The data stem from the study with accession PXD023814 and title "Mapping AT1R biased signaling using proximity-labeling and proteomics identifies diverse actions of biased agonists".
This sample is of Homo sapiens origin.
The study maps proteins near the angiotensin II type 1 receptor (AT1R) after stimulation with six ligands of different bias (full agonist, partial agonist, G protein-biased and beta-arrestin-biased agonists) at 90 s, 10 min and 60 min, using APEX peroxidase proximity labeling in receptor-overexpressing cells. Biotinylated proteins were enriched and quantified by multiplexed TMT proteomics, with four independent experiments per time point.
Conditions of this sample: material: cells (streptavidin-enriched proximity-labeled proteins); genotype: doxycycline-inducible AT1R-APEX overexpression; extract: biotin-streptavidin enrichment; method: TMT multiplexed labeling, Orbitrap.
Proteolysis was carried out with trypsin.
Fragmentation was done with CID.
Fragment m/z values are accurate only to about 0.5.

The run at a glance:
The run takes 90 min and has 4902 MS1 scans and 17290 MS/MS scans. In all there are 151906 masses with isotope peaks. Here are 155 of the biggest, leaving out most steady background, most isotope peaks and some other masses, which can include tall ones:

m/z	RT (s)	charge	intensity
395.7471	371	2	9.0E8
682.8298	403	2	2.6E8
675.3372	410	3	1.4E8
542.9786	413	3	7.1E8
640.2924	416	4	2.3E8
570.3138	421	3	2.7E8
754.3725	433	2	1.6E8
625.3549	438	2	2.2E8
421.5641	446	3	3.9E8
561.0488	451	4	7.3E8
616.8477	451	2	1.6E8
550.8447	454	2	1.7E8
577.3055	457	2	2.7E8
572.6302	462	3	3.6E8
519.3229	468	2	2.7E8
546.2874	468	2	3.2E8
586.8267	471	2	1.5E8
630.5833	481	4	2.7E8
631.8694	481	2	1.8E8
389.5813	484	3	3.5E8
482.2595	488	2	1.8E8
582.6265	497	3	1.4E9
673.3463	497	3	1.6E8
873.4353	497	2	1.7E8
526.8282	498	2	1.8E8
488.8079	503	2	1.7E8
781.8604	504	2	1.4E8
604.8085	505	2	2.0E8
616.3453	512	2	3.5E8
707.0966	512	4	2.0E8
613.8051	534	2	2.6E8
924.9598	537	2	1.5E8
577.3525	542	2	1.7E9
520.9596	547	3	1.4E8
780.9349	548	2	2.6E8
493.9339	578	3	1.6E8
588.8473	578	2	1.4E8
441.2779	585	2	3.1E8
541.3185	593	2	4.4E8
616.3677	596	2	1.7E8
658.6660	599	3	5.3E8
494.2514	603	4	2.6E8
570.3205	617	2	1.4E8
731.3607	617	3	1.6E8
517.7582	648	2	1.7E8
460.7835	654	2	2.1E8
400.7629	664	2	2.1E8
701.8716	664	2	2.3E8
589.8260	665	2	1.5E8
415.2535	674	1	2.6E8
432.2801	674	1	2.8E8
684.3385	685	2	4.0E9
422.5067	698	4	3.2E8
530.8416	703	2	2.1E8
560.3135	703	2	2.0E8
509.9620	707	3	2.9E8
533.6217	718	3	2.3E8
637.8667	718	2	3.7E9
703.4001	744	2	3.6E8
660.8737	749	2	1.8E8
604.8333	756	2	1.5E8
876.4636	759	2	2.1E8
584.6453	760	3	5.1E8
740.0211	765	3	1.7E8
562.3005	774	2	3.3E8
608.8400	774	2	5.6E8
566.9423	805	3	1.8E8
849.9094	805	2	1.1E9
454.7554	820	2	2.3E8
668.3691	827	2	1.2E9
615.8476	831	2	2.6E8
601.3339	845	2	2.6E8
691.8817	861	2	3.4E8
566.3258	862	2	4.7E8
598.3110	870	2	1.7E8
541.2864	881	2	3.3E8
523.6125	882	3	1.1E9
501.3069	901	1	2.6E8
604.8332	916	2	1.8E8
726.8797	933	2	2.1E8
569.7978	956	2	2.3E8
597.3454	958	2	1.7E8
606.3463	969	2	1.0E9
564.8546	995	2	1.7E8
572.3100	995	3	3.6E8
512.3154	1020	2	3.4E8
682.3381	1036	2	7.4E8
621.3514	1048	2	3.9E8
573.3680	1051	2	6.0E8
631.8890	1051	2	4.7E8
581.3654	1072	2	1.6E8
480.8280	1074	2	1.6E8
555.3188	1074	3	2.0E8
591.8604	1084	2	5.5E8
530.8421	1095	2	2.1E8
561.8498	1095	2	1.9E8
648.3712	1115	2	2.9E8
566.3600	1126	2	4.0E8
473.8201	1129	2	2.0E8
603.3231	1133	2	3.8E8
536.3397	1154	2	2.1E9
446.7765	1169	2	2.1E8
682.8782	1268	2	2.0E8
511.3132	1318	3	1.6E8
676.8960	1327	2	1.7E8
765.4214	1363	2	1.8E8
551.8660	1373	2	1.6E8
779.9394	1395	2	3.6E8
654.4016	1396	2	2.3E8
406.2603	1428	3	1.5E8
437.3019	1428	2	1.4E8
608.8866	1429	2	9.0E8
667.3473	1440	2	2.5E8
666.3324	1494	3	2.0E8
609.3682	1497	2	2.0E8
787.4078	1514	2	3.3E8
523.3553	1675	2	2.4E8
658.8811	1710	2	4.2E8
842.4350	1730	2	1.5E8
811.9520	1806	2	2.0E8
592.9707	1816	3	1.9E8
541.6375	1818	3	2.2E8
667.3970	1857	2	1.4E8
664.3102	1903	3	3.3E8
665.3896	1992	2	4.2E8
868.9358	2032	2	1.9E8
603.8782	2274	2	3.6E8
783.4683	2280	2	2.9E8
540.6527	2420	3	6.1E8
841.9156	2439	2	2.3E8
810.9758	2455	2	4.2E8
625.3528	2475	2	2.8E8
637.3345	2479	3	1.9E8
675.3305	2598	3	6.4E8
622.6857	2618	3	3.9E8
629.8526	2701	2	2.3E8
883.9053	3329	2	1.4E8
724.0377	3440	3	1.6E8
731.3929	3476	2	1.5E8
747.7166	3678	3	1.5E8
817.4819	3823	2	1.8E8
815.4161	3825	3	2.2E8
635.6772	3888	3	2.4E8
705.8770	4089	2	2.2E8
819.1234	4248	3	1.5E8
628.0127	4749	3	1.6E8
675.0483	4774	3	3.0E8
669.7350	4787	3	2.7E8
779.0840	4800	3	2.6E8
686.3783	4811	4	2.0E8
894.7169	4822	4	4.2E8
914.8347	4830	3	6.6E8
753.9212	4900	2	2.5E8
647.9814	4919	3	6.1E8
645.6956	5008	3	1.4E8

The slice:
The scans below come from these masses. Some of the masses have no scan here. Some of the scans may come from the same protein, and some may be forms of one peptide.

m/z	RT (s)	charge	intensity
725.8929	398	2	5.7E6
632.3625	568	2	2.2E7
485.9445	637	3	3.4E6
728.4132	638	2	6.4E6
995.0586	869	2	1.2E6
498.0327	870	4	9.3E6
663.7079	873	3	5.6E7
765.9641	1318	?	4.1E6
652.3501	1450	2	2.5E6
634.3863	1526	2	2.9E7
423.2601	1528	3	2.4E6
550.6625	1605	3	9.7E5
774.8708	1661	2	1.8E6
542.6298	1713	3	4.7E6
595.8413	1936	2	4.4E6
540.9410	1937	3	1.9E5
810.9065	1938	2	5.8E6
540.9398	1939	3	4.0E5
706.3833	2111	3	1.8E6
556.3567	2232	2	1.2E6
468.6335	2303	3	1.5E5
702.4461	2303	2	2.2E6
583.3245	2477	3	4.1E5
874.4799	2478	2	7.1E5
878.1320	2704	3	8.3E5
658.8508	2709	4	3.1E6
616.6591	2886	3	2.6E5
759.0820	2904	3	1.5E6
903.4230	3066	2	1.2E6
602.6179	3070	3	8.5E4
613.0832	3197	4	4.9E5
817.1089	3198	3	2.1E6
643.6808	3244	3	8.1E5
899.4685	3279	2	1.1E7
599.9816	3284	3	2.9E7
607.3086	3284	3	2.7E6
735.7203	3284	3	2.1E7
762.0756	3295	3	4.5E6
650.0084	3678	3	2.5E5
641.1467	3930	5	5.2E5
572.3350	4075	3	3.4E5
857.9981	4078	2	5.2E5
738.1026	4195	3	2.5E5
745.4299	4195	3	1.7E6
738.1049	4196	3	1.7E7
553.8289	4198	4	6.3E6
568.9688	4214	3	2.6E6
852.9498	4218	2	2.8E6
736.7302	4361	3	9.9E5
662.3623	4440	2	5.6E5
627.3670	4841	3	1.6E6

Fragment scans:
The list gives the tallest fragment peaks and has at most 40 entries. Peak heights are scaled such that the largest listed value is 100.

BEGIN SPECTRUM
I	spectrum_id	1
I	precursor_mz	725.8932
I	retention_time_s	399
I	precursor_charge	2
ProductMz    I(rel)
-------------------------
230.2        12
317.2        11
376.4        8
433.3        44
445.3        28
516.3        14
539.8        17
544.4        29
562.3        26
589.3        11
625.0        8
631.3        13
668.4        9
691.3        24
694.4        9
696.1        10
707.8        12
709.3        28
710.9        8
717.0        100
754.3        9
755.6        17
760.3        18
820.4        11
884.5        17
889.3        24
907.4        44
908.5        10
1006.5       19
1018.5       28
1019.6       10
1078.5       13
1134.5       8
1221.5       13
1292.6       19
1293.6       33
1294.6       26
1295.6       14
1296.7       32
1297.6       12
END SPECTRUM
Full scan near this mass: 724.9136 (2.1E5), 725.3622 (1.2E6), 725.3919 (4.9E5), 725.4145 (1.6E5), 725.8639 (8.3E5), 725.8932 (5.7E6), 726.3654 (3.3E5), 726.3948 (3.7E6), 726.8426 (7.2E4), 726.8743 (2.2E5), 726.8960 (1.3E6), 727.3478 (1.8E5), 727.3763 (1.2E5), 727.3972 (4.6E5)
Potential peptides:
* [TMT6plex]-SQVSEEEGK[TMT6plex] - very strong, 99%
Protein: Protein 4.1 (EPB41, P11171)
Fragment annotation:
717.0  prec-H2O^2
907.4  y6
433.3  y2
544.4  b3
445.3  b2
1018.5  b7
562.3  y3
889.3  b6
691.3  y4
1006.5  y7
760.3  b5
516.3  a3
631.3  b4
820.4  y5
317.2  b1
1019.6  b7+i
908.5  y6+i
376.4  y1
1134.5  y8

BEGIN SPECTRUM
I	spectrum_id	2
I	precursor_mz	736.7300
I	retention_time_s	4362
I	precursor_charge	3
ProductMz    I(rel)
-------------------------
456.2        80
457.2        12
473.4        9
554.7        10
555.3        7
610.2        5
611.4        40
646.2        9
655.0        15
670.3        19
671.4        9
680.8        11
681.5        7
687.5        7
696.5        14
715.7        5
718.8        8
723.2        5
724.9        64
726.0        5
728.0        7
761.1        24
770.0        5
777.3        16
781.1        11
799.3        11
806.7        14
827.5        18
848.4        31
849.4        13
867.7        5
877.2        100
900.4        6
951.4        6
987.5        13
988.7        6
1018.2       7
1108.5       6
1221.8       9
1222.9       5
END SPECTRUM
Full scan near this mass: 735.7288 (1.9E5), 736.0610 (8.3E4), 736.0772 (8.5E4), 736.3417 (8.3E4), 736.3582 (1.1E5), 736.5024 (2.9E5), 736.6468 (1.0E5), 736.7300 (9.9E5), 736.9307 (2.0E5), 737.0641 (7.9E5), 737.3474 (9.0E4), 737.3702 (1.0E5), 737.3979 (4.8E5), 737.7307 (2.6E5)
Potential peptides:
* [TMT6plex]-TLTTMAPYLSTEDVPLAR - very strong, 99%
Protein: Importin-4 (IPO4, Q8TEX9)
Fragment annotation:
877.2  b14^2
456.2  y4
611.4  b9^2
848.4  b6
761.1  b12-H2O^2
670.3  y6
827.5  b13^2
777.3  b5
655.0  b10^2
696.5  b11-H2O^2
987.5  y9
849.4  b6+i
457.2  y4+i
799.3  y7
680.8  y12^2
554.7  b8^2
473.4  b7^2
671.4  y6+i
555.3  y5
900.4  y8
1108.5  b8
770.0  b12^2

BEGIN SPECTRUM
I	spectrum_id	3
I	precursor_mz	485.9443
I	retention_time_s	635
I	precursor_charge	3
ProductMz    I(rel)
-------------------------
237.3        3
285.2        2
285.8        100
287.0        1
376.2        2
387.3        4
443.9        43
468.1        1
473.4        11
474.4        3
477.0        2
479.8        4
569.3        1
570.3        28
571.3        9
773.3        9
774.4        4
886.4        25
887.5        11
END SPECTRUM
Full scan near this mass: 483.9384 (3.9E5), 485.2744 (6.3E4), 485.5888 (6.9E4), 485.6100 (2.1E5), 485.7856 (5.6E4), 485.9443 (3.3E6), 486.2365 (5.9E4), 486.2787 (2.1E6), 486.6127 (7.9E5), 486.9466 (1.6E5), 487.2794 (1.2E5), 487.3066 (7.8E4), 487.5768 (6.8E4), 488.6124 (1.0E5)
Potential peptides:
* [TMT6plex]-NENDAIPPK[TMT6plex] - very strong, 99%
Protein: Afadin (AFDN, P55196)
Fragment annotation:
285.8  y3^2
443.9  b6^2
570.3  y3
886.4  b6
887.5  b6+i
473.4  y2 or b2
773.3  b5
571.3  y3+i
387.3  b5^2
774.4  b5+i
376.2  y1

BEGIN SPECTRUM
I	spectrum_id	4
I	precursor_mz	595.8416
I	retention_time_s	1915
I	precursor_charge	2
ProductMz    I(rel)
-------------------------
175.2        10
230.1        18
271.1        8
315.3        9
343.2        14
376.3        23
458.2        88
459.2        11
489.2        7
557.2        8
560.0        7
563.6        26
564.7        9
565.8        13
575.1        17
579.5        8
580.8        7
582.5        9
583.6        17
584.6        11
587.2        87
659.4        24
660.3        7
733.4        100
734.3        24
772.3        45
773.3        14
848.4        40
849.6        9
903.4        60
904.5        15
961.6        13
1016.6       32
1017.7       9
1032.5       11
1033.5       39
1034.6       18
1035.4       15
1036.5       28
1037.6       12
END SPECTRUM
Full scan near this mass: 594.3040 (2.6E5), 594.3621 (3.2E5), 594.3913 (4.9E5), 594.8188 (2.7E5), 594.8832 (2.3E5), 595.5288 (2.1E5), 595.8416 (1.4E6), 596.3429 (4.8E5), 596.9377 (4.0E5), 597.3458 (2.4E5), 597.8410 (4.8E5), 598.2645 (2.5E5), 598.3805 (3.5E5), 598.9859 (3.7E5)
Potential peptides:
* [TMT6plex]-LDSNLMIR - very strong, 98%
Protein: Transmembrane protein 132E (TMEM132E, Q6IEE7)
Fragment annotation:
733.4  y6
458.2  b2
587.2  prec-H2O^2
903.4  b6
772.3  b5
848.4  y7
1016.6  b7
659.4  b4
734.3  y6+i
904.5  b6+i
773.3  b5+i
343.2  b1
459.2  b2+i
175.2  y1
849.6  y7+i
315.3  a1
1017.7  b7+i
271.1  y2-NH3
660.3  b4+i

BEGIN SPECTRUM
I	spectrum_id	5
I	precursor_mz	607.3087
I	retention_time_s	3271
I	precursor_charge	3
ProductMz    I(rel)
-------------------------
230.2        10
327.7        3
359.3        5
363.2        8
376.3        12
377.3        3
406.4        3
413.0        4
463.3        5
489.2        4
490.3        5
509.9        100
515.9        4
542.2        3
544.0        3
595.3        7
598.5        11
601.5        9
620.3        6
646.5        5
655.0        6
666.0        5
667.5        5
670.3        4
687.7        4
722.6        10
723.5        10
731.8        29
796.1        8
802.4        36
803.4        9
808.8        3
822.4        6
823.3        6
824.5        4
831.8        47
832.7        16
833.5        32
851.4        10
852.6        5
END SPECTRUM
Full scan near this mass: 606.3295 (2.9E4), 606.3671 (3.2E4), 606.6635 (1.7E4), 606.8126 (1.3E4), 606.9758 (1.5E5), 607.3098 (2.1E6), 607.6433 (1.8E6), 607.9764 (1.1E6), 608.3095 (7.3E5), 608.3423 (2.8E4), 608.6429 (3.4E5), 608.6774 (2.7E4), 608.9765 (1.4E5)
Potential peptides:
* [TMT6plex]-EQLSDMMMINK[TMT6plex] with a sodium ion in place of a proton (+21.982 Da) (unlocalised) - weak, 40%
* another sequence or form - weak, 60%
Protein: Ras GTPase-activating-like protein IQGAP1 (IQGAP1, P46940), if the peptide is right
Fragment annotation:
731.8  y10^2
376.3  y1
722.6  y10-H2O^2 or b10^2
601.5  prec-H2O^3
667.5  y9^2
666.0  b9^2
490.3  y2
377.3  y1+i

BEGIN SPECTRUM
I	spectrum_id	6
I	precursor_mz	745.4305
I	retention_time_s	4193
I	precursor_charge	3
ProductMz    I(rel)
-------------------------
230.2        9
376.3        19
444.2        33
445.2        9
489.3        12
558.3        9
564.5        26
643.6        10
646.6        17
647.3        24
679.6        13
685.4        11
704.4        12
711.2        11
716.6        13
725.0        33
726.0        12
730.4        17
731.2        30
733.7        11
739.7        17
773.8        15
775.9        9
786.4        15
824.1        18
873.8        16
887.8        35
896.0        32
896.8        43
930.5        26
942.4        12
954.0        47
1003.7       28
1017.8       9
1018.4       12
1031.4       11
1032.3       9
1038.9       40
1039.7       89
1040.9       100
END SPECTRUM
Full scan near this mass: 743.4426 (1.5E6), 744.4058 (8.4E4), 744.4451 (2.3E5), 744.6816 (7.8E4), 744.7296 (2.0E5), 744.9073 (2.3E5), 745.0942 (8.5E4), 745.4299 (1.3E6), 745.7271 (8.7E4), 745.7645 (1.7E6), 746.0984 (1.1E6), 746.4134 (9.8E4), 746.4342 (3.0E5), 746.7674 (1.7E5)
Potential peptides: no confident match

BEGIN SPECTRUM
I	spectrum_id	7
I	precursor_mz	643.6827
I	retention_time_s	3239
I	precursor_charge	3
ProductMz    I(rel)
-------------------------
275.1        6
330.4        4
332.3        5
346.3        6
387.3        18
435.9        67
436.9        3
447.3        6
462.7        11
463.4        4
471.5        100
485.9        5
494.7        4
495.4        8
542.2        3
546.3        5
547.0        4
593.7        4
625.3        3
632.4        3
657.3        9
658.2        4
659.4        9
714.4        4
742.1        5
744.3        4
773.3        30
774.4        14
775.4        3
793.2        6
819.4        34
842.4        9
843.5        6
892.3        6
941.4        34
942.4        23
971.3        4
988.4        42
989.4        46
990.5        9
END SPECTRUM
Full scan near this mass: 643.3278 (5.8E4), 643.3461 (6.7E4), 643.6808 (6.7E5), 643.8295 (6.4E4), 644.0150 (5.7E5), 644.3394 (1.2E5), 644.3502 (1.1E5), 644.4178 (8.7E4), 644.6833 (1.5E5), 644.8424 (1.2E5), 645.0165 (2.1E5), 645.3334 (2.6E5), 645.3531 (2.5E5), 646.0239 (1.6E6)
Potential peptides:
* [TMT6plex]-TQSLNPAPFSPLTAQQ - very strong, 99%
Protein: Afadin (AFDN, P55196)
Fragment annotation:
471.5  b7^2
435.9  b6^2
988.4  y9
941.4  b7
773.3  b5
942.4  b7+i
387.3  b5^2
774.4  b5+i
842.4  a6
657.3  y6
659.4  b4
447.3  y4
275.1  y2
346.3  y3
546.3  b3
742.1  b12^2
744.3  y7
658.2  y6+i
542.2  y5-H2O

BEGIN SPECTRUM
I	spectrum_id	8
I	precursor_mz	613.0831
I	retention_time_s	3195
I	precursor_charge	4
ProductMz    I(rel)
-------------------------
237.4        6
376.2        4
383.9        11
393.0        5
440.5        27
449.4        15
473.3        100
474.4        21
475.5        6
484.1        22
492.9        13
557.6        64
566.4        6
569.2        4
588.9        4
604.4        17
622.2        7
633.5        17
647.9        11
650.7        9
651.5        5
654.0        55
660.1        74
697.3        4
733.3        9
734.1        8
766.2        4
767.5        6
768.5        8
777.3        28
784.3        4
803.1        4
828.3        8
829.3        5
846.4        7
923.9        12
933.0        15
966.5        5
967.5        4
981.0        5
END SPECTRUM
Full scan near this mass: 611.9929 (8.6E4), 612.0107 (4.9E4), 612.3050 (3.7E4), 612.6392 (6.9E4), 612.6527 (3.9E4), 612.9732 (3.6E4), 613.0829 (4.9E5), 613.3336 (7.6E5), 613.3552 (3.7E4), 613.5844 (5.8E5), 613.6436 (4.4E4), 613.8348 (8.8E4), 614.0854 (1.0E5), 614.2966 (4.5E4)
Potential peptides:
* [TMT6plex]-QGPGQSLSFPENYQTLPK[TMT6plex] - strong, 90%
Protein: Pleckstrin homology domain-containing family A member 7 (PLEKHA7, Q6IQ23)
Fragment annotation:
473.3  y2
660.1  y9^2
557.6  b9-H2O^2
777.3  y11^2
474.4  y2+i
449.4  b7^2
492.9  b8^2
733.3  y10^2
237.4  y2^2
767.5  b6-NH3
566.4  b9^2
966.5  b8-H2O
784.3  b6
569.2  b4
697.3  b5
376.2  y1

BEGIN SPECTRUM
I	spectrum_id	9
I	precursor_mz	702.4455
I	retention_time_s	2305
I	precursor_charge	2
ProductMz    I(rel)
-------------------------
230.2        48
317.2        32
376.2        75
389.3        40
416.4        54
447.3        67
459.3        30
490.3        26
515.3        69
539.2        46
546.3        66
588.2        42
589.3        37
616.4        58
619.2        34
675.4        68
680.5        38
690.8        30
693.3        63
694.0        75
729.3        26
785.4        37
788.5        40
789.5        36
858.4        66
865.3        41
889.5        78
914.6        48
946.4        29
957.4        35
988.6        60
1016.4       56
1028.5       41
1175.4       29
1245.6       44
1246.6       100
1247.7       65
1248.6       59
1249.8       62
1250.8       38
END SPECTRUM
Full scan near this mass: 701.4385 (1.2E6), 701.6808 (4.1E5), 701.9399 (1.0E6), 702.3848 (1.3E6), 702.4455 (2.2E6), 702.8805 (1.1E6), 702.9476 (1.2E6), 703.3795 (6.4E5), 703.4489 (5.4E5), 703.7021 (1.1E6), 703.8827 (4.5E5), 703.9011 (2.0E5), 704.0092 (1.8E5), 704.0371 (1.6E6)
Potential peptides:
* [TMT6plex]-SVVTLEVAK[TMT6plex] - very strong, 99%
Protein: Afadin (AFDN, P55196)
Fragment annotation:
889.5  y6
376.2  y1
515.3  b3
675.4  y4
447.3  y2
546.3  y3
858.4  b6
693.3  prec-H2O^2
988.6  y7
616.4  b4
1028.5  b8
788.5  y5
957.4  b7
317.2  b1
729.3  b5

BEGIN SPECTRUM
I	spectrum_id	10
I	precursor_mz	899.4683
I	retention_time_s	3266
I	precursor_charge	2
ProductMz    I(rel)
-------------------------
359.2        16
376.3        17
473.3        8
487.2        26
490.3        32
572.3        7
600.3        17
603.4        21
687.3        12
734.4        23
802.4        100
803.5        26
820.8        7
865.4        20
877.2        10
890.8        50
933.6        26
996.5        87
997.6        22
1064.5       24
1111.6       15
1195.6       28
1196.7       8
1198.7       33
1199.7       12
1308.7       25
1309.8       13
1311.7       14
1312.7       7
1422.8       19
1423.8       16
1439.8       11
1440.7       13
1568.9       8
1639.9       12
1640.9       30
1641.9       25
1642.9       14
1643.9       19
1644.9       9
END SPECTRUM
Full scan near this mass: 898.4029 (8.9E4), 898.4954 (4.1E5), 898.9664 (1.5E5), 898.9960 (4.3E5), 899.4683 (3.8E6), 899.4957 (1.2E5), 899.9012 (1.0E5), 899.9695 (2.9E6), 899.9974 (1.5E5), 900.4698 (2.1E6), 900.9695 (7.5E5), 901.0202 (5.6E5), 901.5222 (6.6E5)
Potential peptides:
* [TMT6plex]-EQLSDMMMINK[TMT6plex] - very strong, 99%
Protein: Ras GTPase-activating-like protein IQGAP1 (IQGAP1, P46940)
Fragment annotation:
802.4  b5
996.5  y6
890.8  prec-H2O^2
1198.7  y8
490.3  y2
1195.6  b8
487.2  b2
803.5  b5+i
1308.7  b9
1064.5  b7
734.4  y4
997.6  y6+i
603.4  y3
865.4  y5
1422.8  b10 or y10-NH3
376.3  y1
600.3  b3
359.2  b1
1111.6  y7
1311.7  y9
1309.8  b9+i
1440.7  y10+i
1199.7  y8+i
687.3  b4
1439.8  y10
1196.7  b8+i
473.3  y2-NH3
572.3  a3
1312.7  y9+i

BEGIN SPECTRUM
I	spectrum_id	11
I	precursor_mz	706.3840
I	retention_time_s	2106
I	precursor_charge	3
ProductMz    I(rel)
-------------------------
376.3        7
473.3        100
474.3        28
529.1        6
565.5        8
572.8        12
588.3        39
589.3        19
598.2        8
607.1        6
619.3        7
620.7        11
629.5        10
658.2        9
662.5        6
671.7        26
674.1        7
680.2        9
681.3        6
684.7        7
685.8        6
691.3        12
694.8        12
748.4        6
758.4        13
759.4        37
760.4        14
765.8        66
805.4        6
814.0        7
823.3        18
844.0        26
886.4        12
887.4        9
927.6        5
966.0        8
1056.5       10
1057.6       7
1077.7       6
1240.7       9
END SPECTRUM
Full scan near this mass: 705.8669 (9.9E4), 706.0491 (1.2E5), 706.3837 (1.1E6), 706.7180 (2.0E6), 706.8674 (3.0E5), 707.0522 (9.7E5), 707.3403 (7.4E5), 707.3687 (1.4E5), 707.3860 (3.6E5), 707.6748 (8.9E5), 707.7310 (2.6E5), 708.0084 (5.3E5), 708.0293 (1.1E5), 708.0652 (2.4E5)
Potential peptides:
* [TMT6plex]-VLESTPAESSEGLDPK[TMT6plex] - very strong, 99%
Protein: Rap guanine nucleotide exchange factor 6 (RAPGEF6, Q8TEU7)
Fragment annotation:
473.3  y2
765.8  b13^2
588.3  y3
759.4  b5
474.3  y2+i
589.3  y3+i
823.3  b14^2
760.4  b5+i
758.4  y5
886.4  y15-NH3^2 or y15-H2O^2
572.8  b9^2
1056.5  b8
680.2  b11^2 or y11^2
658.2  b4
887.4  y6
814.0  b14-H2O^2
376.3  y1
1057.6  b8+i
927.6  b7

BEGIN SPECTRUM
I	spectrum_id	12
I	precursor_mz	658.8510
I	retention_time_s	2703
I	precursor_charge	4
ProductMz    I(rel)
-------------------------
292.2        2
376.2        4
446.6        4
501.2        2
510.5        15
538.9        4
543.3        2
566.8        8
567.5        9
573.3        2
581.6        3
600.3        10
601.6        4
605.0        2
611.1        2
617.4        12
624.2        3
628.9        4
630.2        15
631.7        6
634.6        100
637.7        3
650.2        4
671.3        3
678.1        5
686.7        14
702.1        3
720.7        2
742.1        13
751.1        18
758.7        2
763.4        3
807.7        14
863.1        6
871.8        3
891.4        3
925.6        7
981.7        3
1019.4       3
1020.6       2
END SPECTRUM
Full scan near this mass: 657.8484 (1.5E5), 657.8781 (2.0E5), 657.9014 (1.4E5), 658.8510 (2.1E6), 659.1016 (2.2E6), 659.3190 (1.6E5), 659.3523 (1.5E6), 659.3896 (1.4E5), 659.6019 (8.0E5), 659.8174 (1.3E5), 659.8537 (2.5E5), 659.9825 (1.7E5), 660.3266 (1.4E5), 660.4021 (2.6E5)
Potential peptides:
* [TMT6plex]-QLEYQQLEDDK[TMT6plex]LS[Phospho]QK[TMT6plex] - strong, 95%
Protein: Band 4.1-like protein 3 (EPB41L3, Q9Y2J2)
Fragment annotation:
634.6  prec-H3PO4^4
751.1  y8^2
510.5  b6^2
686.7  y7^2
807.7  y9^2
742.1  y8-H2O^2
600.3  b3
566.8  b7^2
628.9  y6^2
376.2  y1
763.4  b4
1019.4  b6
702.1  y8-H3PO4^2
891.4  b5
981.7  b12^2
671.3  y3
1020.6  b6+i
573.3  y3-H3PO4

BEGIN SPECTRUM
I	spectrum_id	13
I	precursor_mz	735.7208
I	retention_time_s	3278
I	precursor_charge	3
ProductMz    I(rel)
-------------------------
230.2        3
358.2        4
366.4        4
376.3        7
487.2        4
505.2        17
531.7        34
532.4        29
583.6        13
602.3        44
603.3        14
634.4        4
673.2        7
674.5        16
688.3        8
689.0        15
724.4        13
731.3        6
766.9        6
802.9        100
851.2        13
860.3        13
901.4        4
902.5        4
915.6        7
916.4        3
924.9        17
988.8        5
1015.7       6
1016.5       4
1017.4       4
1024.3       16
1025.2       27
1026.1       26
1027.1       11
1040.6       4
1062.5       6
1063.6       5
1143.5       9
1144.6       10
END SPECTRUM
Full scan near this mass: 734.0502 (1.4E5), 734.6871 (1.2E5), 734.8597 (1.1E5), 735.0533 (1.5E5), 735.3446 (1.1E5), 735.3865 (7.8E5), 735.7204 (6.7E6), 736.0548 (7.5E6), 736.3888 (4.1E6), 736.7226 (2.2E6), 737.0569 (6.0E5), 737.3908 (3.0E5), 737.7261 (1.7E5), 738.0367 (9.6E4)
Potential peptides: no confident match

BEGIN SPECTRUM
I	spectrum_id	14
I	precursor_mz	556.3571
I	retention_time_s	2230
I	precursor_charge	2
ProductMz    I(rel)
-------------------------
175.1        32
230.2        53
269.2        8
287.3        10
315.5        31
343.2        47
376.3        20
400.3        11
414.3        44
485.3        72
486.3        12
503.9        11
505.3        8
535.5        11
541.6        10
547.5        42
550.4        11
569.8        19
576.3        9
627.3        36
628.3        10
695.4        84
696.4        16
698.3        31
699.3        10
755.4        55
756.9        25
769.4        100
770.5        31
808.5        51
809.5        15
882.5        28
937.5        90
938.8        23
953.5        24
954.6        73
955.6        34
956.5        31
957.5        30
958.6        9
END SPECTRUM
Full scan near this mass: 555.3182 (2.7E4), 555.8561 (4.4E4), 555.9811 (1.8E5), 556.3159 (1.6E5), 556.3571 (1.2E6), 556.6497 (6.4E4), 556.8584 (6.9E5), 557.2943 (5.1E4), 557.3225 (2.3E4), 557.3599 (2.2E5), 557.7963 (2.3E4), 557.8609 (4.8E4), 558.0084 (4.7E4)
Potential peptides:
* [TMT6plex]-LAAPLLER - very strong, 99%
Protein: Kinesin-like protein KIF14 (KIF14, Q15058)
Fragment annotation:
769.4  y7
937.5  b7
695.4  b5
485.3  b3
808.5  b6
343.2  b1
414.3  b2
547.5  prec-H2O^2
627.3  y5
175.1  y1
770.5  y7+i
698.3  y6
376.3  y7-H2O^2
696.4  b5+i
809.5  b6+i
486.3  b3+i
699.3  y6+i
628.3  y5+i

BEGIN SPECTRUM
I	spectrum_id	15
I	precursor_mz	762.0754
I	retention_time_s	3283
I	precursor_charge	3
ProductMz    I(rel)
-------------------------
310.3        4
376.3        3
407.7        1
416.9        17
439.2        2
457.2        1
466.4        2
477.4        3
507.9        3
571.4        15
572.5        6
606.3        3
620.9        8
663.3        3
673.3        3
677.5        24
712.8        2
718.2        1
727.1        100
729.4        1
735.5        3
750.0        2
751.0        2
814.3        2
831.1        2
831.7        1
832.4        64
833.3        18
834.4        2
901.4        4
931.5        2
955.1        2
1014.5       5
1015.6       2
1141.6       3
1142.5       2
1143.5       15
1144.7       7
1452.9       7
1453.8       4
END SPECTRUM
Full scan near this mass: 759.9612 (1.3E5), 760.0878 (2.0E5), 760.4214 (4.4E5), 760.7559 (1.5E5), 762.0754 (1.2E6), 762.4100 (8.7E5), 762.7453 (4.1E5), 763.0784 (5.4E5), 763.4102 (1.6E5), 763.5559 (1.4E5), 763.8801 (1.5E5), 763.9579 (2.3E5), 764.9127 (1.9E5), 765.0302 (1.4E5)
Potential peptides:
* [TMT6plex]-QEDAPMIEPLVPEETK[TMT6plex] - very strong, 99%
Protein: Band 4.1-like protein 3 (EPB41L3, Q9Y2J2)
Fragment annotation:
727.1  b11^2
832.4  y5
677.5  b10^2
833.3  y5+i
416.9  y5^2
571.4  y8^2
1143.5  b8
620.9  b9^2
1144.7  b8+i
1452.9  b11
1014.5  b7
1453.8  b11+i
901.4  b6
507.9  b7^2
477.4  y2
376.3  y1
673.3  b4
606.3  y3
735.5  y4
1141.6  y8
931.5  y6
1015.6  b7+i
1142.5  y8+i

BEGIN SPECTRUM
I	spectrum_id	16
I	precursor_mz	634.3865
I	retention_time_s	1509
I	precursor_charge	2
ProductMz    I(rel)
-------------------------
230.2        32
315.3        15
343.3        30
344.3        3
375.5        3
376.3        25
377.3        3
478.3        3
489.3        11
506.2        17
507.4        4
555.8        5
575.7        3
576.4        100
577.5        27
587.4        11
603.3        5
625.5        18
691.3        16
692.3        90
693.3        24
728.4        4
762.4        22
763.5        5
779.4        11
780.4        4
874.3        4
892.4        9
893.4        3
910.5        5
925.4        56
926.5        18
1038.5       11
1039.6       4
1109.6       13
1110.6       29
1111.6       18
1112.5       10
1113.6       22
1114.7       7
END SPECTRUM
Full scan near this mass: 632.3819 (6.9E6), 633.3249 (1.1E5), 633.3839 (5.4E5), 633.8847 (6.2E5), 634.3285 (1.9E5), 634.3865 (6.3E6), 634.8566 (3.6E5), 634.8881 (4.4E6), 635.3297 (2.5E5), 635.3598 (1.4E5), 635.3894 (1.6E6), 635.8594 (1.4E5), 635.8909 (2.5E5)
Potential peptides:
* [TMT6plex]-IYADSLK[TMT6plex] - very strong, 99%
Protein: Afadin (AFDN, P55196)
Fragment annotation:
576.4  y3
692.3  b4
925.4  y6
343.3  b1
577.5  y3+i
376.3  y1
693.3  b4+i
762.4  y5
926.5  y6+i
625.5  prec-H2O^2
506.2  b2
691.3  y4
315.3  a1
489.3  y2
779.4  b5
892.4  b6
763.5  y5+i
507.4  b2+i
780.4  b5+i
874.3  b6-H2O
377.3  y1+i
893.4  b6+i
478.3  a2

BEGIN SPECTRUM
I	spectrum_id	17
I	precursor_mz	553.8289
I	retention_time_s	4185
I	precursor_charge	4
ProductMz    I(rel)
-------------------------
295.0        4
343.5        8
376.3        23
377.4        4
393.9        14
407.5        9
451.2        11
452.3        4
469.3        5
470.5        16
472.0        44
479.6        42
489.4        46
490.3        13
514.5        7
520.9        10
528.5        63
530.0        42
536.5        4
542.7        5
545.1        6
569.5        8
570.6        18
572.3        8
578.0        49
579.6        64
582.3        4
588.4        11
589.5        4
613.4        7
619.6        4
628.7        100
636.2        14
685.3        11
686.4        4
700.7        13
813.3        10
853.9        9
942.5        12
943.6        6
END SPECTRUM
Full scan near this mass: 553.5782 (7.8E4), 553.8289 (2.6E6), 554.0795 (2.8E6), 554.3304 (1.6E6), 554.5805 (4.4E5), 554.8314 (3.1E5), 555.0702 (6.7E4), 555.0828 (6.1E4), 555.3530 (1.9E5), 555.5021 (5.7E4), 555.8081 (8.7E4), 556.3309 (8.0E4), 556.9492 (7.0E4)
Potential peptides:
* [TMT6plex]-VDQIQEIVTGNPTVIK[TMT6plex] - very strong, 99%
Protein: Ras GTPase-activating-like protein IQGAP1 (IQGAP1, P46940)
Fragment annotation:
628.7  b9^2
579.6  y9^2
528.5  b7^2
578.0  b8^2
489.4  y2
472.0  b6^2
479.6  y7^2
530.0  y8^2
376.3  y1
636.2  y10^2
393.9  y5^2
490.3  y2+i
700.7  y11^2
942.5  b6
588.4  y3
685.3  b4
813.3  b5 or b13^2
520.9  y8-H2O^2
572.3  b3
943.6  b6+i
686.4  b4+i
619.6  b9-H2O^2
377.4  y1+i
589.5  y3+i

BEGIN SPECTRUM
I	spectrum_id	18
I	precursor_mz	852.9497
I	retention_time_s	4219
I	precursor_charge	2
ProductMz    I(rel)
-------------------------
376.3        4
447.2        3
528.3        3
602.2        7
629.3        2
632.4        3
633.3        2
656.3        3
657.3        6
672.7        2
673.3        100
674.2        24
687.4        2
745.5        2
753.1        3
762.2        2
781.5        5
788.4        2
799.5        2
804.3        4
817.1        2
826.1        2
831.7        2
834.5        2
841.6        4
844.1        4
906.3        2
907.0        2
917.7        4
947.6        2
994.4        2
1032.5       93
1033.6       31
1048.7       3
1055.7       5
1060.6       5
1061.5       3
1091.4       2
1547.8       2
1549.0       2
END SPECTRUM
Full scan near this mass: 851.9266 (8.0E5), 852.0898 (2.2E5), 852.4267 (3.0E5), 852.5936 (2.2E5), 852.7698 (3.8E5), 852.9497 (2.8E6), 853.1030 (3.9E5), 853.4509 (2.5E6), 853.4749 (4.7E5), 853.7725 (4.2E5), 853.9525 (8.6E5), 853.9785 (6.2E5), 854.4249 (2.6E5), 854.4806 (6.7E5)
Potential peptides:
* [TMT6plex]-GLQEFLDPLC[Carbamidomethyl]QR - strong, 85%
* another sequence or form - very weak, 15%
Protein: Afadin (AFDN, P55196)
Fragment annotation:
673.3  y5
1032.5  b7
1033.6  b7+i
674.2  y5+i
657.3  b4
917.7  b6
804.3  b5
844.1  prec-H2O^2
656.3  y5-NH3
528.3  b3
788.4  y6
629.3  a4

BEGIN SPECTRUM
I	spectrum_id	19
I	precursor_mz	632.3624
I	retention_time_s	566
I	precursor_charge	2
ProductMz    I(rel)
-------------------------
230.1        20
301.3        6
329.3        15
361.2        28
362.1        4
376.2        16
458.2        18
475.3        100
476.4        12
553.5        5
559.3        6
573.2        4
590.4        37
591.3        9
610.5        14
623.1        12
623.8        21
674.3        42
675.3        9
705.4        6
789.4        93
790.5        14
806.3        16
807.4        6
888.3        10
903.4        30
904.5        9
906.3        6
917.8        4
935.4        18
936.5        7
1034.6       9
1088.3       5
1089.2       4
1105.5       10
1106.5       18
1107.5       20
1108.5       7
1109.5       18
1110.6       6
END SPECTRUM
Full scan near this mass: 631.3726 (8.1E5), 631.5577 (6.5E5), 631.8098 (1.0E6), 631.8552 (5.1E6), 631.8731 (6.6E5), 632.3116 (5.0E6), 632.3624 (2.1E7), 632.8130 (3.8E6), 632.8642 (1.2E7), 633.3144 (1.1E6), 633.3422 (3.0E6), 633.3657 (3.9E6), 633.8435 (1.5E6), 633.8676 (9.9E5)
Potential peptides:
* [TMT6plex]-VETDDVK[TMT6plex] - very strong, 99%
Protein: CD2-associated protein (CD2AP, Q9Y5K6)
Fragment annotation:
475.3  y2
789.4  b5
674.3  b4
590.4  y3
935.4  y6
458.2  b2
376.2  y1
806.3  y5
329.3  b1
790.5  b5+i
476.4  y2+i
623.1  prec-H2O^2
888.3  b6
675.3  b4+i
591.3  y3+i
936.5  y6+i
559.3  b3
301.3  a1
705.4  y4
807.4  y5+i
573.2  y3-NH3

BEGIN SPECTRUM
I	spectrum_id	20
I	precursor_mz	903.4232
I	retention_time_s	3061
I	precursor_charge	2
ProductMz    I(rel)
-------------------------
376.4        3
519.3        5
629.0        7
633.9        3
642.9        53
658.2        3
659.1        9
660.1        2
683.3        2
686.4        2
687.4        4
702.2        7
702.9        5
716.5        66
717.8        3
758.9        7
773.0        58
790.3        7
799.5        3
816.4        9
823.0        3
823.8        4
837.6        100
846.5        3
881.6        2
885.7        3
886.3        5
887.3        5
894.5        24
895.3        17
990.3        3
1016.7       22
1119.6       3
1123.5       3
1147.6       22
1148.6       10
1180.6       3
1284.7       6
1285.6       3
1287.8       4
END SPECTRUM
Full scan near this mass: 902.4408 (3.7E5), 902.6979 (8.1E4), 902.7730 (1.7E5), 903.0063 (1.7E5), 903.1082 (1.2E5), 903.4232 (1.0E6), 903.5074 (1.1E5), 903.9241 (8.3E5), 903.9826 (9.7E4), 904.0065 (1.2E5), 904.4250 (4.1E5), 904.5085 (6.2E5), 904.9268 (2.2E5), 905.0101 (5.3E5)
Potential peptides:
* [TMT6plex]-GMTPAEAEMHFLEN - very strong, 99%
Protein: Band 4.1-like protein 3 (EPB41L3, Q9Y2J2)
Fragment annotation:
837.6  b13^2
716.5  b11^2
773.0  b12^2
642.9  b10^2
894.5  prec-H2O^2
1016.7  b8
1147.6  b9
1148.6  b9+i
659.1  y5
816.4  b6
790.3  y6
1284.7  b10
887.3  b7
519.3  b3
687.4  b5
1287.8  y11
1285.6  b10+i
660.1  y5+i

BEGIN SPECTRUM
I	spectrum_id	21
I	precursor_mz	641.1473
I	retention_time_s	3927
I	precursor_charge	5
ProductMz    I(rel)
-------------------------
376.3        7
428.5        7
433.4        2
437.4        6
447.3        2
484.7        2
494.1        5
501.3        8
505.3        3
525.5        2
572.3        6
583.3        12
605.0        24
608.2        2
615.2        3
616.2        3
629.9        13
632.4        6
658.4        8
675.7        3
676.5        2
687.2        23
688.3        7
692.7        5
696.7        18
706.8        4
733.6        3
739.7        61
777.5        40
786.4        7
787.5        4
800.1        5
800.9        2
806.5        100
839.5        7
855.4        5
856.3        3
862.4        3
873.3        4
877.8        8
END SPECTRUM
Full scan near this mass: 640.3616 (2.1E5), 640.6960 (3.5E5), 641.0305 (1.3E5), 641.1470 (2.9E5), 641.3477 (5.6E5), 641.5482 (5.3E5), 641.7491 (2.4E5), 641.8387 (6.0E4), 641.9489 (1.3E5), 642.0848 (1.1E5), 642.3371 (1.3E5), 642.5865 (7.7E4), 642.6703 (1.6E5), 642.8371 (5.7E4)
Potential peptides: no reliable match

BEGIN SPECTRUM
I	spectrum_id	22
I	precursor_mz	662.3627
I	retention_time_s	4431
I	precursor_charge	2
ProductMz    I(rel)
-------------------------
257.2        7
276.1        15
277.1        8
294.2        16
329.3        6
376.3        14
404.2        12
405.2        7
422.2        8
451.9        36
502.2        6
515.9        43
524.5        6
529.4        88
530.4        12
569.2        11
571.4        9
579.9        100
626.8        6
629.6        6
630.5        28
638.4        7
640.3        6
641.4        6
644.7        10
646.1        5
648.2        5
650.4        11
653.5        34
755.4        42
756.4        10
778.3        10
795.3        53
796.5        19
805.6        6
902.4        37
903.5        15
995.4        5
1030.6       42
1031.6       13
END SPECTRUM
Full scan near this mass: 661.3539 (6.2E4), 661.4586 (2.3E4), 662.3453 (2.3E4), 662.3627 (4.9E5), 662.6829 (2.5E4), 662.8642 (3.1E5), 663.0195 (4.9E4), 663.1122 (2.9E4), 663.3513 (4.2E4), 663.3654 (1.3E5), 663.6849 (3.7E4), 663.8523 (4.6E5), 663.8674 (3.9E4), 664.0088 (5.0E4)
Potential peptides:
* [TMT6plex]-VSLPEFQQF - very strong, 99%
Protein: 1-phosphatidylinositol 4,5-bisphosphate phosphodiesterase gamma-1 (PLCG1, P19174)
Fragment annotation:
529.4  b3
795.3  y6
1030.6  b7
755.4  b5
902.4  b6
653.5  prec-H2O^2
294.2  y2
903.5  b6+i
276.1  y2-H2O
1031.6  b7+i
530.4  b3+i
569.2  y4
778.3  y6-NH3
756.4  b5+i
422.2  y3
329.3  b1
995.4  y8

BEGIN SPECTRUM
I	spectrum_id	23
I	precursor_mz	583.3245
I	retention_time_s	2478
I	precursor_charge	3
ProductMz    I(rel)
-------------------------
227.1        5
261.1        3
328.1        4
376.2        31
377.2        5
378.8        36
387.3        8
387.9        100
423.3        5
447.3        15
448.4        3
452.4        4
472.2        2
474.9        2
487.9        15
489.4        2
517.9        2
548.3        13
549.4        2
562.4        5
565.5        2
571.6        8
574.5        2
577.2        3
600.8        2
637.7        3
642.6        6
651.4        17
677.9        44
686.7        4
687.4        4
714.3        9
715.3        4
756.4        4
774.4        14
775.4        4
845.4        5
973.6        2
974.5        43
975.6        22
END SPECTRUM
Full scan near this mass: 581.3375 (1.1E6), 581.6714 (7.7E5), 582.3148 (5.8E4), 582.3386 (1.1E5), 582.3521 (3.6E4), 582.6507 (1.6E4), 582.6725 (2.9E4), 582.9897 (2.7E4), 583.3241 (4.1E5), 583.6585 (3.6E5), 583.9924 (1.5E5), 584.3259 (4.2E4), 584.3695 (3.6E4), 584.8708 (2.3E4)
Potential peptides:
* [TMT6plex]-ELLEMEPETAK[TMT6plex] - very strong, 99%
Protein: Endoribonuclease Dicer (DICER1, Q9UPY3)
Fragment annotation:
387.9  y5^2
677.9  b10-H2O^2
974.5  b6
378.8  y5-H2O^2
376.2  y1
975.6  b6+i
651.4  b9^2
447.3  y2
487.9  b6^2
774.4  y5
548.3  y3
714.3  b4
845.4  b5
377.2  y1+i
423.3  b5^2
452.4  y6^2
775.4  y5+i
715.3  b4+i
448.4  y2+i
549.4  y3+i

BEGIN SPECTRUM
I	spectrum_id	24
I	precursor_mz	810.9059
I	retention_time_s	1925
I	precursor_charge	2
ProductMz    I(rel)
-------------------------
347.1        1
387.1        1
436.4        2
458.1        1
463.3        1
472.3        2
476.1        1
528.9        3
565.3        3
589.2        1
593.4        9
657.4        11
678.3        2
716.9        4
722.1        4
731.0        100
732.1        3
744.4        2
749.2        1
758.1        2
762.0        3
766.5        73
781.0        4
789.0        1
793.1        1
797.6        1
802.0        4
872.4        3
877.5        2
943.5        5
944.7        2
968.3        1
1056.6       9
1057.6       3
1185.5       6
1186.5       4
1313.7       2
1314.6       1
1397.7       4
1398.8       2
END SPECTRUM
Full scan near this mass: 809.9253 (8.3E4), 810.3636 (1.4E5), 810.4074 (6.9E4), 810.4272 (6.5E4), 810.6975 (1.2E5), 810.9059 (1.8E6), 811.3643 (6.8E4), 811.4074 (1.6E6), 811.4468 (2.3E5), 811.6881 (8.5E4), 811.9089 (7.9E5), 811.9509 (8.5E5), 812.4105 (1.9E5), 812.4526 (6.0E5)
Potential peptides:
* [TMT6plex]-EEQQQALEQFAA - very strong, 99%
Protein: Band 4.1-like protein 3 (EPB41L3, Q9Y2J2)
Fragment annotation:
1056.6  b7
1185.5  b8
943.5  b6
802.0  prec-H2O^2
1186.5  b8+i
1057.6  b7+i
872.4  b5
565.3  y5
1313.7  b9
744.4  b4
1314.6  b9+i

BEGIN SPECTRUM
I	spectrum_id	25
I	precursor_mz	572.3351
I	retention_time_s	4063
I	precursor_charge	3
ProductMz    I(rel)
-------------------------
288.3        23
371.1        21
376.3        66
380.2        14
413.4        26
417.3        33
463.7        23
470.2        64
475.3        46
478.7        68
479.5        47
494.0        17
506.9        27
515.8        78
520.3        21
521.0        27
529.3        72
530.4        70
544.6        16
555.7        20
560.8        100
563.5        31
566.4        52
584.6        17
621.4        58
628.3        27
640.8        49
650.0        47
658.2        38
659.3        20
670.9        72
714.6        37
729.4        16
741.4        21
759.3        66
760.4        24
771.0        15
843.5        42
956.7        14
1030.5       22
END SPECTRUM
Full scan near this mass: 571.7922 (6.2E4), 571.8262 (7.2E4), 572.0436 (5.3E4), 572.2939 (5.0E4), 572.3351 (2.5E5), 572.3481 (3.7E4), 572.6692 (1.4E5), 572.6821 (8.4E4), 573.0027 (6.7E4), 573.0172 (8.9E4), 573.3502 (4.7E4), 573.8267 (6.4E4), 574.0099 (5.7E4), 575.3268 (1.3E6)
Potential peptides:
* [TMT6plex]-VGELTNLTQIELR - very strong, 99%
Protein: Volume-regulated anion channel subunit LRRC8A (LRRC8A, Q8IWT6)
Fragment annotation:
529.3  b8^2
478.7  b7^2
759.3  y6
566.4  prec-H2O^3
650.0  b10^2
843.5  b6
658.2  y5
714.6  b11^2
417.3  y3
628.3  b4
413.4  b6-H2O^2
760.4  y6+i
288.3  y2
520.3  b8-H2O^2
741.4  y6-H2O
659.3  y5+i
494.0  y8^2
729.4  b5
544.6  y9^2
771.0  b12^2
380.2  y6^2
956.7  b7

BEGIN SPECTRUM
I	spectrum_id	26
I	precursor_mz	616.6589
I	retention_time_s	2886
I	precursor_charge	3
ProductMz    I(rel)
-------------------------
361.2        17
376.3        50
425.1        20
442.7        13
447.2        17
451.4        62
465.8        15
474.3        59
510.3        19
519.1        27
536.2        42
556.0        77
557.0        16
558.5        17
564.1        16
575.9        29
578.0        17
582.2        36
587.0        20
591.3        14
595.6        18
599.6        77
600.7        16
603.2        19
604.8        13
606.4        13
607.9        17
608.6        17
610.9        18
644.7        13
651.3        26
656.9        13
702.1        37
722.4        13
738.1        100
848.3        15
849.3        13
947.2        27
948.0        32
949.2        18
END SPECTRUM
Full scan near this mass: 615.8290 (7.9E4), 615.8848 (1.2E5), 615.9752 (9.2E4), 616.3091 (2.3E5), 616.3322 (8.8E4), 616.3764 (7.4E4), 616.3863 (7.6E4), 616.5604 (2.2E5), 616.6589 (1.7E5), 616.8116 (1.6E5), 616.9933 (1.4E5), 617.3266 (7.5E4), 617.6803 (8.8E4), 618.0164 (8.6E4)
Potential peptides:
* [TMT6plex]-LTFEQVYSDC[Carbamidomethyl]K[TMT6plex] - very strong, 99%
Protein: Prominin-1 (PROM1, O43490)
Fragment annotation:
738.1  y4
556.0  b7^2
599.6  b8^2
451.4  y5^2
474.3  b6^2
376.3  y1
536.2  y2
651.3  y3
425.1  b5^2
610.9  prec-H2O^3
848.3  b5
591.3  b3
656.9  b9^2

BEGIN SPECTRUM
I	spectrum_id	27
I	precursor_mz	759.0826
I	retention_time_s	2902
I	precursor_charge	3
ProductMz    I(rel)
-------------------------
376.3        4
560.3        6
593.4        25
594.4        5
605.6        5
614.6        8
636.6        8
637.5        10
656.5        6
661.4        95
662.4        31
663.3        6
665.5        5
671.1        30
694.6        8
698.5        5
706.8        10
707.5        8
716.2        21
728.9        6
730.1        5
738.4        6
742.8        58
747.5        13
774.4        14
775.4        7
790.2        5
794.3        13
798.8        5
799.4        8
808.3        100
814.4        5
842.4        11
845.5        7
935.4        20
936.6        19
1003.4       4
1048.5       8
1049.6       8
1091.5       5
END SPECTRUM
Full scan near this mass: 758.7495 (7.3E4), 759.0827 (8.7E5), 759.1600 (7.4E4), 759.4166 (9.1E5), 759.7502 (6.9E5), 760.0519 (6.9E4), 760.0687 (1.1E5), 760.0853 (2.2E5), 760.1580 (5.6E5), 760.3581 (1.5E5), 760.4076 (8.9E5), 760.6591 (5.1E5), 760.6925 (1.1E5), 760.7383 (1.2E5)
Potential peptides:
* [TMT6plex]-TFDLGGDIHSGTALPTSK[TMT6plex] - very strong, 99%
Protein: Afadin (AFDN, P55196)
Fragment annotation:
808.3  b14^2
661.4  y4
662.4  y4+i
671.1  y11^2
593.4  b3 or b9^2
716.2  b12^2
935.4  b7
774.4  y5
842.4  y15^2
706.8  b12-H2O^2
614.6  y10^2
1048.5  b8
845.5  y6
775.4  y5+i
665.5  b11^2
1003.4  y8
376.3  y1

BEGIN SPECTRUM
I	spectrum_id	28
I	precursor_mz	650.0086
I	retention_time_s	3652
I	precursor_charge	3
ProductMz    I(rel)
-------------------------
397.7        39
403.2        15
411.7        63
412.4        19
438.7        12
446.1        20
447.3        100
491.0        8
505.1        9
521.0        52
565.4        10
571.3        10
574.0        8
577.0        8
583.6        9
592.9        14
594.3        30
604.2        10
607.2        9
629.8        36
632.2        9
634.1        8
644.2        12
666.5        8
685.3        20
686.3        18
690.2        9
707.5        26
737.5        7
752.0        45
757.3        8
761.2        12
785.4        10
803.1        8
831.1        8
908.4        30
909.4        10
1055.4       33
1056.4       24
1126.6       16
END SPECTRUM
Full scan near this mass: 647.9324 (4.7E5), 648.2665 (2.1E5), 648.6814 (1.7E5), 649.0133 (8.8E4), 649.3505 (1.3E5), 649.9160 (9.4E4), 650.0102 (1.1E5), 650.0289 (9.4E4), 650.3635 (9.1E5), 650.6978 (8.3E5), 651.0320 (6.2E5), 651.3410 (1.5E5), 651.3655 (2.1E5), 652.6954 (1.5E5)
Potential peptides:
* [TMT6plex]-DLLNHAFFAEDTGLR - very strong, 99%
Protein: Serine/threonine-protein kinase WNK3 (WNK3, Q9BYP7)
Fragment annotation:
447.3  b6^2
411.7  b5^2
521.0  b7^2
752.0  b11^2
629.8  b9^2
1055.4  y9
908.4  y8
594.3  b8^2
1056.4  y9+i
446.1  y4
685.3  b4
1126.6  y10
644.2  prec-H2O^3
761.2  y7
909.4  y8+i
571.3  b3
632.2  y11^2
690.2  y6
831.1  b13^2

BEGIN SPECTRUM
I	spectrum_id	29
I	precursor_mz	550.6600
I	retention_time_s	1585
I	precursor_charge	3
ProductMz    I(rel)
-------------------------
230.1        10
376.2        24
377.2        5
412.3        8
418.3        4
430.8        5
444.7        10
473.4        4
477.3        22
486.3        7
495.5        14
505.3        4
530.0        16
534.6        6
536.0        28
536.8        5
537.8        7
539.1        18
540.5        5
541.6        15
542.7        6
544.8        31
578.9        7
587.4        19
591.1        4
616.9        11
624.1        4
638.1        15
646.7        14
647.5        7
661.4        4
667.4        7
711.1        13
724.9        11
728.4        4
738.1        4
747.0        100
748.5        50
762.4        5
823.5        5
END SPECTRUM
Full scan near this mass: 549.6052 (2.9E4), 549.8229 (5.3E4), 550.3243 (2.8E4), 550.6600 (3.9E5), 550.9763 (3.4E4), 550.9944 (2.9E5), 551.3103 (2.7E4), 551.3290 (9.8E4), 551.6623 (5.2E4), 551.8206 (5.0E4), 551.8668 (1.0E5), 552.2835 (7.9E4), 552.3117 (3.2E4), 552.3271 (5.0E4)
Potential peptides:
* [TMT6plex]-RLEMETLATK[TMT6plex] - strong, 90%
Protein: Kinesin-like protein KIF14 (KIF14, Q15058)
Fragment annotation:
544.8  prec-H2O^3
376.2  y1
477.3  y2
587.4  b8^2
638.1  b9^2
495.5  b6^2
444.7  b5^2
377.2  y1+i
762.4  y5
661.4  y4

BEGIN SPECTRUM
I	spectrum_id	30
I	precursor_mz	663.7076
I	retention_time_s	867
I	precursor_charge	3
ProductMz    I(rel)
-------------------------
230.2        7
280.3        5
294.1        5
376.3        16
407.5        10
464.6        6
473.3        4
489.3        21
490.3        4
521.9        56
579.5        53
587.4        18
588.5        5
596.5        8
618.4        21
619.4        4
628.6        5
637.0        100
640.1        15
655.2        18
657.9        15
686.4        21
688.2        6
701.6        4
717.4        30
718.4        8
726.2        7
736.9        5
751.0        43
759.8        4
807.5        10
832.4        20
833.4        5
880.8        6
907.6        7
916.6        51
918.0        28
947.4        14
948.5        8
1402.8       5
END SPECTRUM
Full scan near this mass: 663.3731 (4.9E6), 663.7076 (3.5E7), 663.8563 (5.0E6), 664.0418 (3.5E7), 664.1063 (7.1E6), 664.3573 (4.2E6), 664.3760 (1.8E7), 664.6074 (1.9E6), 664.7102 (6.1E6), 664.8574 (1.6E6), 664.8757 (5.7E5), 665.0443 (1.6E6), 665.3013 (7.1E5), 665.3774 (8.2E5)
Potential peptides:
* [TMT6plex]-K[TMT6plex]PENDDDVEIK[TMT6plex] - very strong, 99%
Protein: Zinc transporter ZIP6 (SLC39A6, Q13433)
Fragment annotation:
637.0  b7^2
521.9  b5^2
579.5  b6^2
751.0  b9^2
717.4  y4
489.3  y2
618.4  y3
686.4  b8^2
832.4  y5
587.4  b1
376.3  y1
657.9  prec-H2O^3
947.4  y6
407.5  b3^2
807.5  b10^2
718.4  y4+i
948.5  y6+i
294.1  b1^2
588.5  b1+i
833.4  y5+i
1402.8  y10
619.4  y3+i
490.3  y2+i

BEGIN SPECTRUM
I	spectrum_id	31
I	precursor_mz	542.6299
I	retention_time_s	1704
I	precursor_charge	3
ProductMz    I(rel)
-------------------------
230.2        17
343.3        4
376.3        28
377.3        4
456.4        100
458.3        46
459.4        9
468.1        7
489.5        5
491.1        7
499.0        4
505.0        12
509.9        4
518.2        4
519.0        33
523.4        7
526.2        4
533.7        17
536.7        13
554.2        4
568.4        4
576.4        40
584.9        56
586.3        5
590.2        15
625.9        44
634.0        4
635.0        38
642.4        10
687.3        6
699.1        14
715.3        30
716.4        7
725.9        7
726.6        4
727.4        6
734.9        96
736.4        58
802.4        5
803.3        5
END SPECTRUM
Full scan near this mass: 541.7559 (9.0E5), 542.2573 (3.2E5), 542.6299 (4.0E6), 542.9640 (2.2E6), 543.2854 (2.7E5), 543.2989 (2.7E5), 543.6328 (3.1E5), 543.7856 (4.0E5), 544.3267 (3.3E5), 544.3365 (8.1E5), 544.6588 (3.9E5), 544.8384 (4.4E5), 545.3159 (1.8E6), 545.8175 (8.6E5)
Potential peptides:
* [TMT6plex]-LDQEVAEVDK[TMT6plex] with a sodium ion in place of a proton (+21.982 Da) (unlocalised) - strong, 90%
Protein: Tumor susceptibility gene 101 protein (TSG101, Q99816)
Fragment annotation:
456.4  y6^2
584.9  y8^2
458.3  b2
625.9  b9^2
519.0  b7^2
715.3  b4
376.3  y1
590.2  y3
536.7  prec-H2O^3
642.4  y9^2
459.4  b2+i
716.4  b4+i
491.1  y2
687.3  a4
586.3  b3
343.3  b1
377.3  y1+i

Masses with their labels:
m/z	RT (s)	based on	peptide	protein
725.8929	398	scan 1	[TMT6plex]-SQVSEEEGK[TMT6plex]	EPB41
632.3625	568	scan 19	[TMT6plex]-VETDDVK[TMT6plex]	CD2AP
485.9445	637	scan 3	[TMT6plex]-NENDAIPPK[TMT6plex]	AFDN
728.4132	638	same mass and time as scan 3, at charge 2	[TMT6plex]-NENDAIPPK[TMT6plex]	AFDN
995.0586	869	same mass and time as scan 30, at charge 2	[TMT6plex]-K[TMT6plex]PENDDDVEIK[TMT6plex]	SLC39A6
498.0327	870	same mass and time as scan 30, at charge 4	[TMT6plex]-K[TMT6plex]PENDDDVEIK[TMT6plex]	SLC39A6
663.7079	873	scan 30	[TMT6plex]-K[TMT6plex]PENDDDVEIK[TMT6plex]	SLC39A6
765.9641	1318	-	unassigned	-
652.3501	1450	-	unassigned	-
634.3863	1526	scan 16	[TMT6plex]-IYADSLK[TMT6plex]	AFDN
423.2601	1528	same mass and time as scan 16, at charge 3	[TMT6plex]-IYADSLK[TMT6plex]	AFDN
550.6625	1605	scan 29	[TMT6plex]-RLEMETLATK[TMT6plex]	KIF14
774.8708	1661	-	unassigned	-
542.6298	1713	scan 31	[TMT6plex]-LDQEVAEVDK[TMT6plex] plus a sodium ion in place of a proton (+21.982 Da), site not determined	TSG101
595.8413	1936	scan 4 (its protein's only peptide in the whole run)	[TMT6plex]-LDSNLMIR	TMEM132E (rests on one peptide)
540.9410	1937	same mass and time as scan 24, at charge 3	[TMT6plex]-EEQQQALEQFAA	EPB41L3
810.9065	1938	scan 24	[TMT6plex]-EEQQQALEQFAA	EPB41L3
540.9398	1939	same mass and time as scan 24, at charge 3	[TMT6plex]-EEQQQALEQFAA	EPB41L3
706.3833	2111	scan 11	[TMT6plex]-VLESTPAESSEGLDPK[TMT6plex]	RAPGEF6
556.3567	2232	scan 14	[TMT6plex]-LAAPLLER	KIF14
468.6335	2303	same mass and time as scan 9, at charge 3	[TMT6plex]-SVVTLEVAK[TMT6plex]	AFDN
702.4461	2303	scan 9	[TMT6plex]-SVVTLEVAK[TMT6plex]	AFDN
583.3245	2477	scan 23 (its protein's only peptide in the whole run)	[TMT6plex]-ELLEMEPETAK[TMT6plex]	DICER1 (rests on one peptide)
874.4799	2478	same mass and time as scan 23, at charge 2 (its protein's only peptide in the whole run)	[TMT6plex]-ELLEMEPETAK[TMT6plex]	DICER1 (rests on one peptide)
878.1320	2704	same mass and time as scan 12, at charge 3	[TMT6plex]-QLEYQQLEDDK[TMT6plex]LS[Phospho]QK[TMT6plex]	EPB41L3
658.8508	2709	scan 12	[TMT6plex]-QLEYQQLEDDK[TMT6plex]LS[Phospho]QK[TMT6plex]	EPB41L3
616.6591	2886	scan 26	[TMT6plex]-LTFEQVYSDC[Carbamidomethyl]K[TMT6plex]	PROM1
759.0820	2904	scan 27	[TMT6plex]-TFDLGGDIHSGTALPTSK[TMT6plex]	AFDN
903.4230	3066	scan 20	[TMT6plex]-GMTPAEAEMHFLEN	EPB41L3
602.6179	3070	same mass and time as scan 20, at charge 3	[TMT6plex]-GMTPAEAEMHFLEN	EPB41L3
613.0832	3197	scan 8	[TMT6plex]-QGPGQSLSFPENYQTLPK[TMT6plex]	PLEKHA7
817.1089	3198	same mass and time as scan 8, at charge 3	[TMT6plex]-QGPGQSLSFPENYQTLPK[TMT6plex]	PLEKHA7
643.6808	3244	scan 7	[TMT6plex]-TQSLNPAPFSPLTAQQ	AFDN
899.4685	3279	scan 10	[TMT6plex]-EQLSDMMMINK[TMT6plex]	IQGAP1
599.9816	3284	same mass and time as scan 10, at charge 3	[TMT6plex]-EQLSDMMMINK[TMT6plex]	IQGAP1
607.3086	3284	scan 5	[TMT6plex]-EQLSDMMMINK[TMT6plex] and a sodium ion in place of a proton (+21.982 Da), position not fixed by the fragments (only a guess)	IQGAP1, if the peptide is right
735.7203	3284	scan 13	unassigned	-
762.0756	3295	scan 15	[TMT6plex]-QEDAPMIEPLVPEETK[TMT6plex]	EPB41L3
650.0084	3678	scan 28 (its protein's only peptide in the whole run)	[TMT6plex]-DLLNHAFFAEDTGLR	WNK3 (rests on one peptide)
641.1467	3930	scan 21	unassigned	-
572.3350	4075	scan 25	[TMT6plex]-VGELTNLTQIELR	LRRC8A
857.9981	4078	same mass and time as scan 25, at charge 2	[TMT6plex]-VGELTNLTQIELR	LRRC8A
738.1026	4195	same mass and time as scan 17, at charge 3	[TMT6plex]-VDQIQEIVTGNPTVIK[TMT6plex]	IQGAP1
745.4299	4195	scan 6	unassigned	-
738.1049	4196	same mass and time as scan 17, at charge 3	[TMT6plex]-VDQIQEIVTGNPTVIK[TMT6plex]	IQGAP1
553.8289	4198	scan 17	[TMT6plex]-VDQIQEIVTGNPTVIK[TMT6plex]	IQGAP1
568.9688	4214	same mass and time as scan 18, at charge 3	[TMT6plex]-GLQEFLDPLC[Carbamidomethyl]QR	AFDN
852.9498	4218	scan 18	[TMT6plex]-GLQEFLDPLC[Carbamidomethyl]QR	AFDN
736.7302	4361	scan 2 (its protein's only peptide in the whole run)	[TMT6plex]-TLTTMAPYLSTEDVPLAR	IPO4 (rests on one peptide)
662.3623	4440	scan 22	[TMT6plex]-VSLPEFQQF	PLCG1
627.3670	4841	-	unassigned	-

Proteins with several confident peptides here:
- Scans 3, 7, 9, 16, 18 and 27: 6 peptides of Afadin (AFDN, P55196). These scans cover residues 130-138, 252-258, 533-550, 951-962, 1083-1091 and 1446-1461 of its 1824 residues.
- Scans 10 and 17: 2 peptides of Ras GTPase-activating-like protein IQGAP1 (IQGAP1, P46940). These scans cover residues 943-953 and 1038-1053 of its 1657 residues. Scan 5 may belong here too.
- Scans 12, 15, 20 and 24: 4 peptides of Band 4.1-like protein 3 (EPB41L3, Q9Y2J2). These scans cover residues 39-50, 76-90, 276-289 and 770-785 of its 1087 residues.
- Scans 14 and 29: 2 peptides of Kinesin-like protein KIF14 (KIF14, Q15058). These scans cover residues 427-434 and 1028-1037 of its 1648 residues.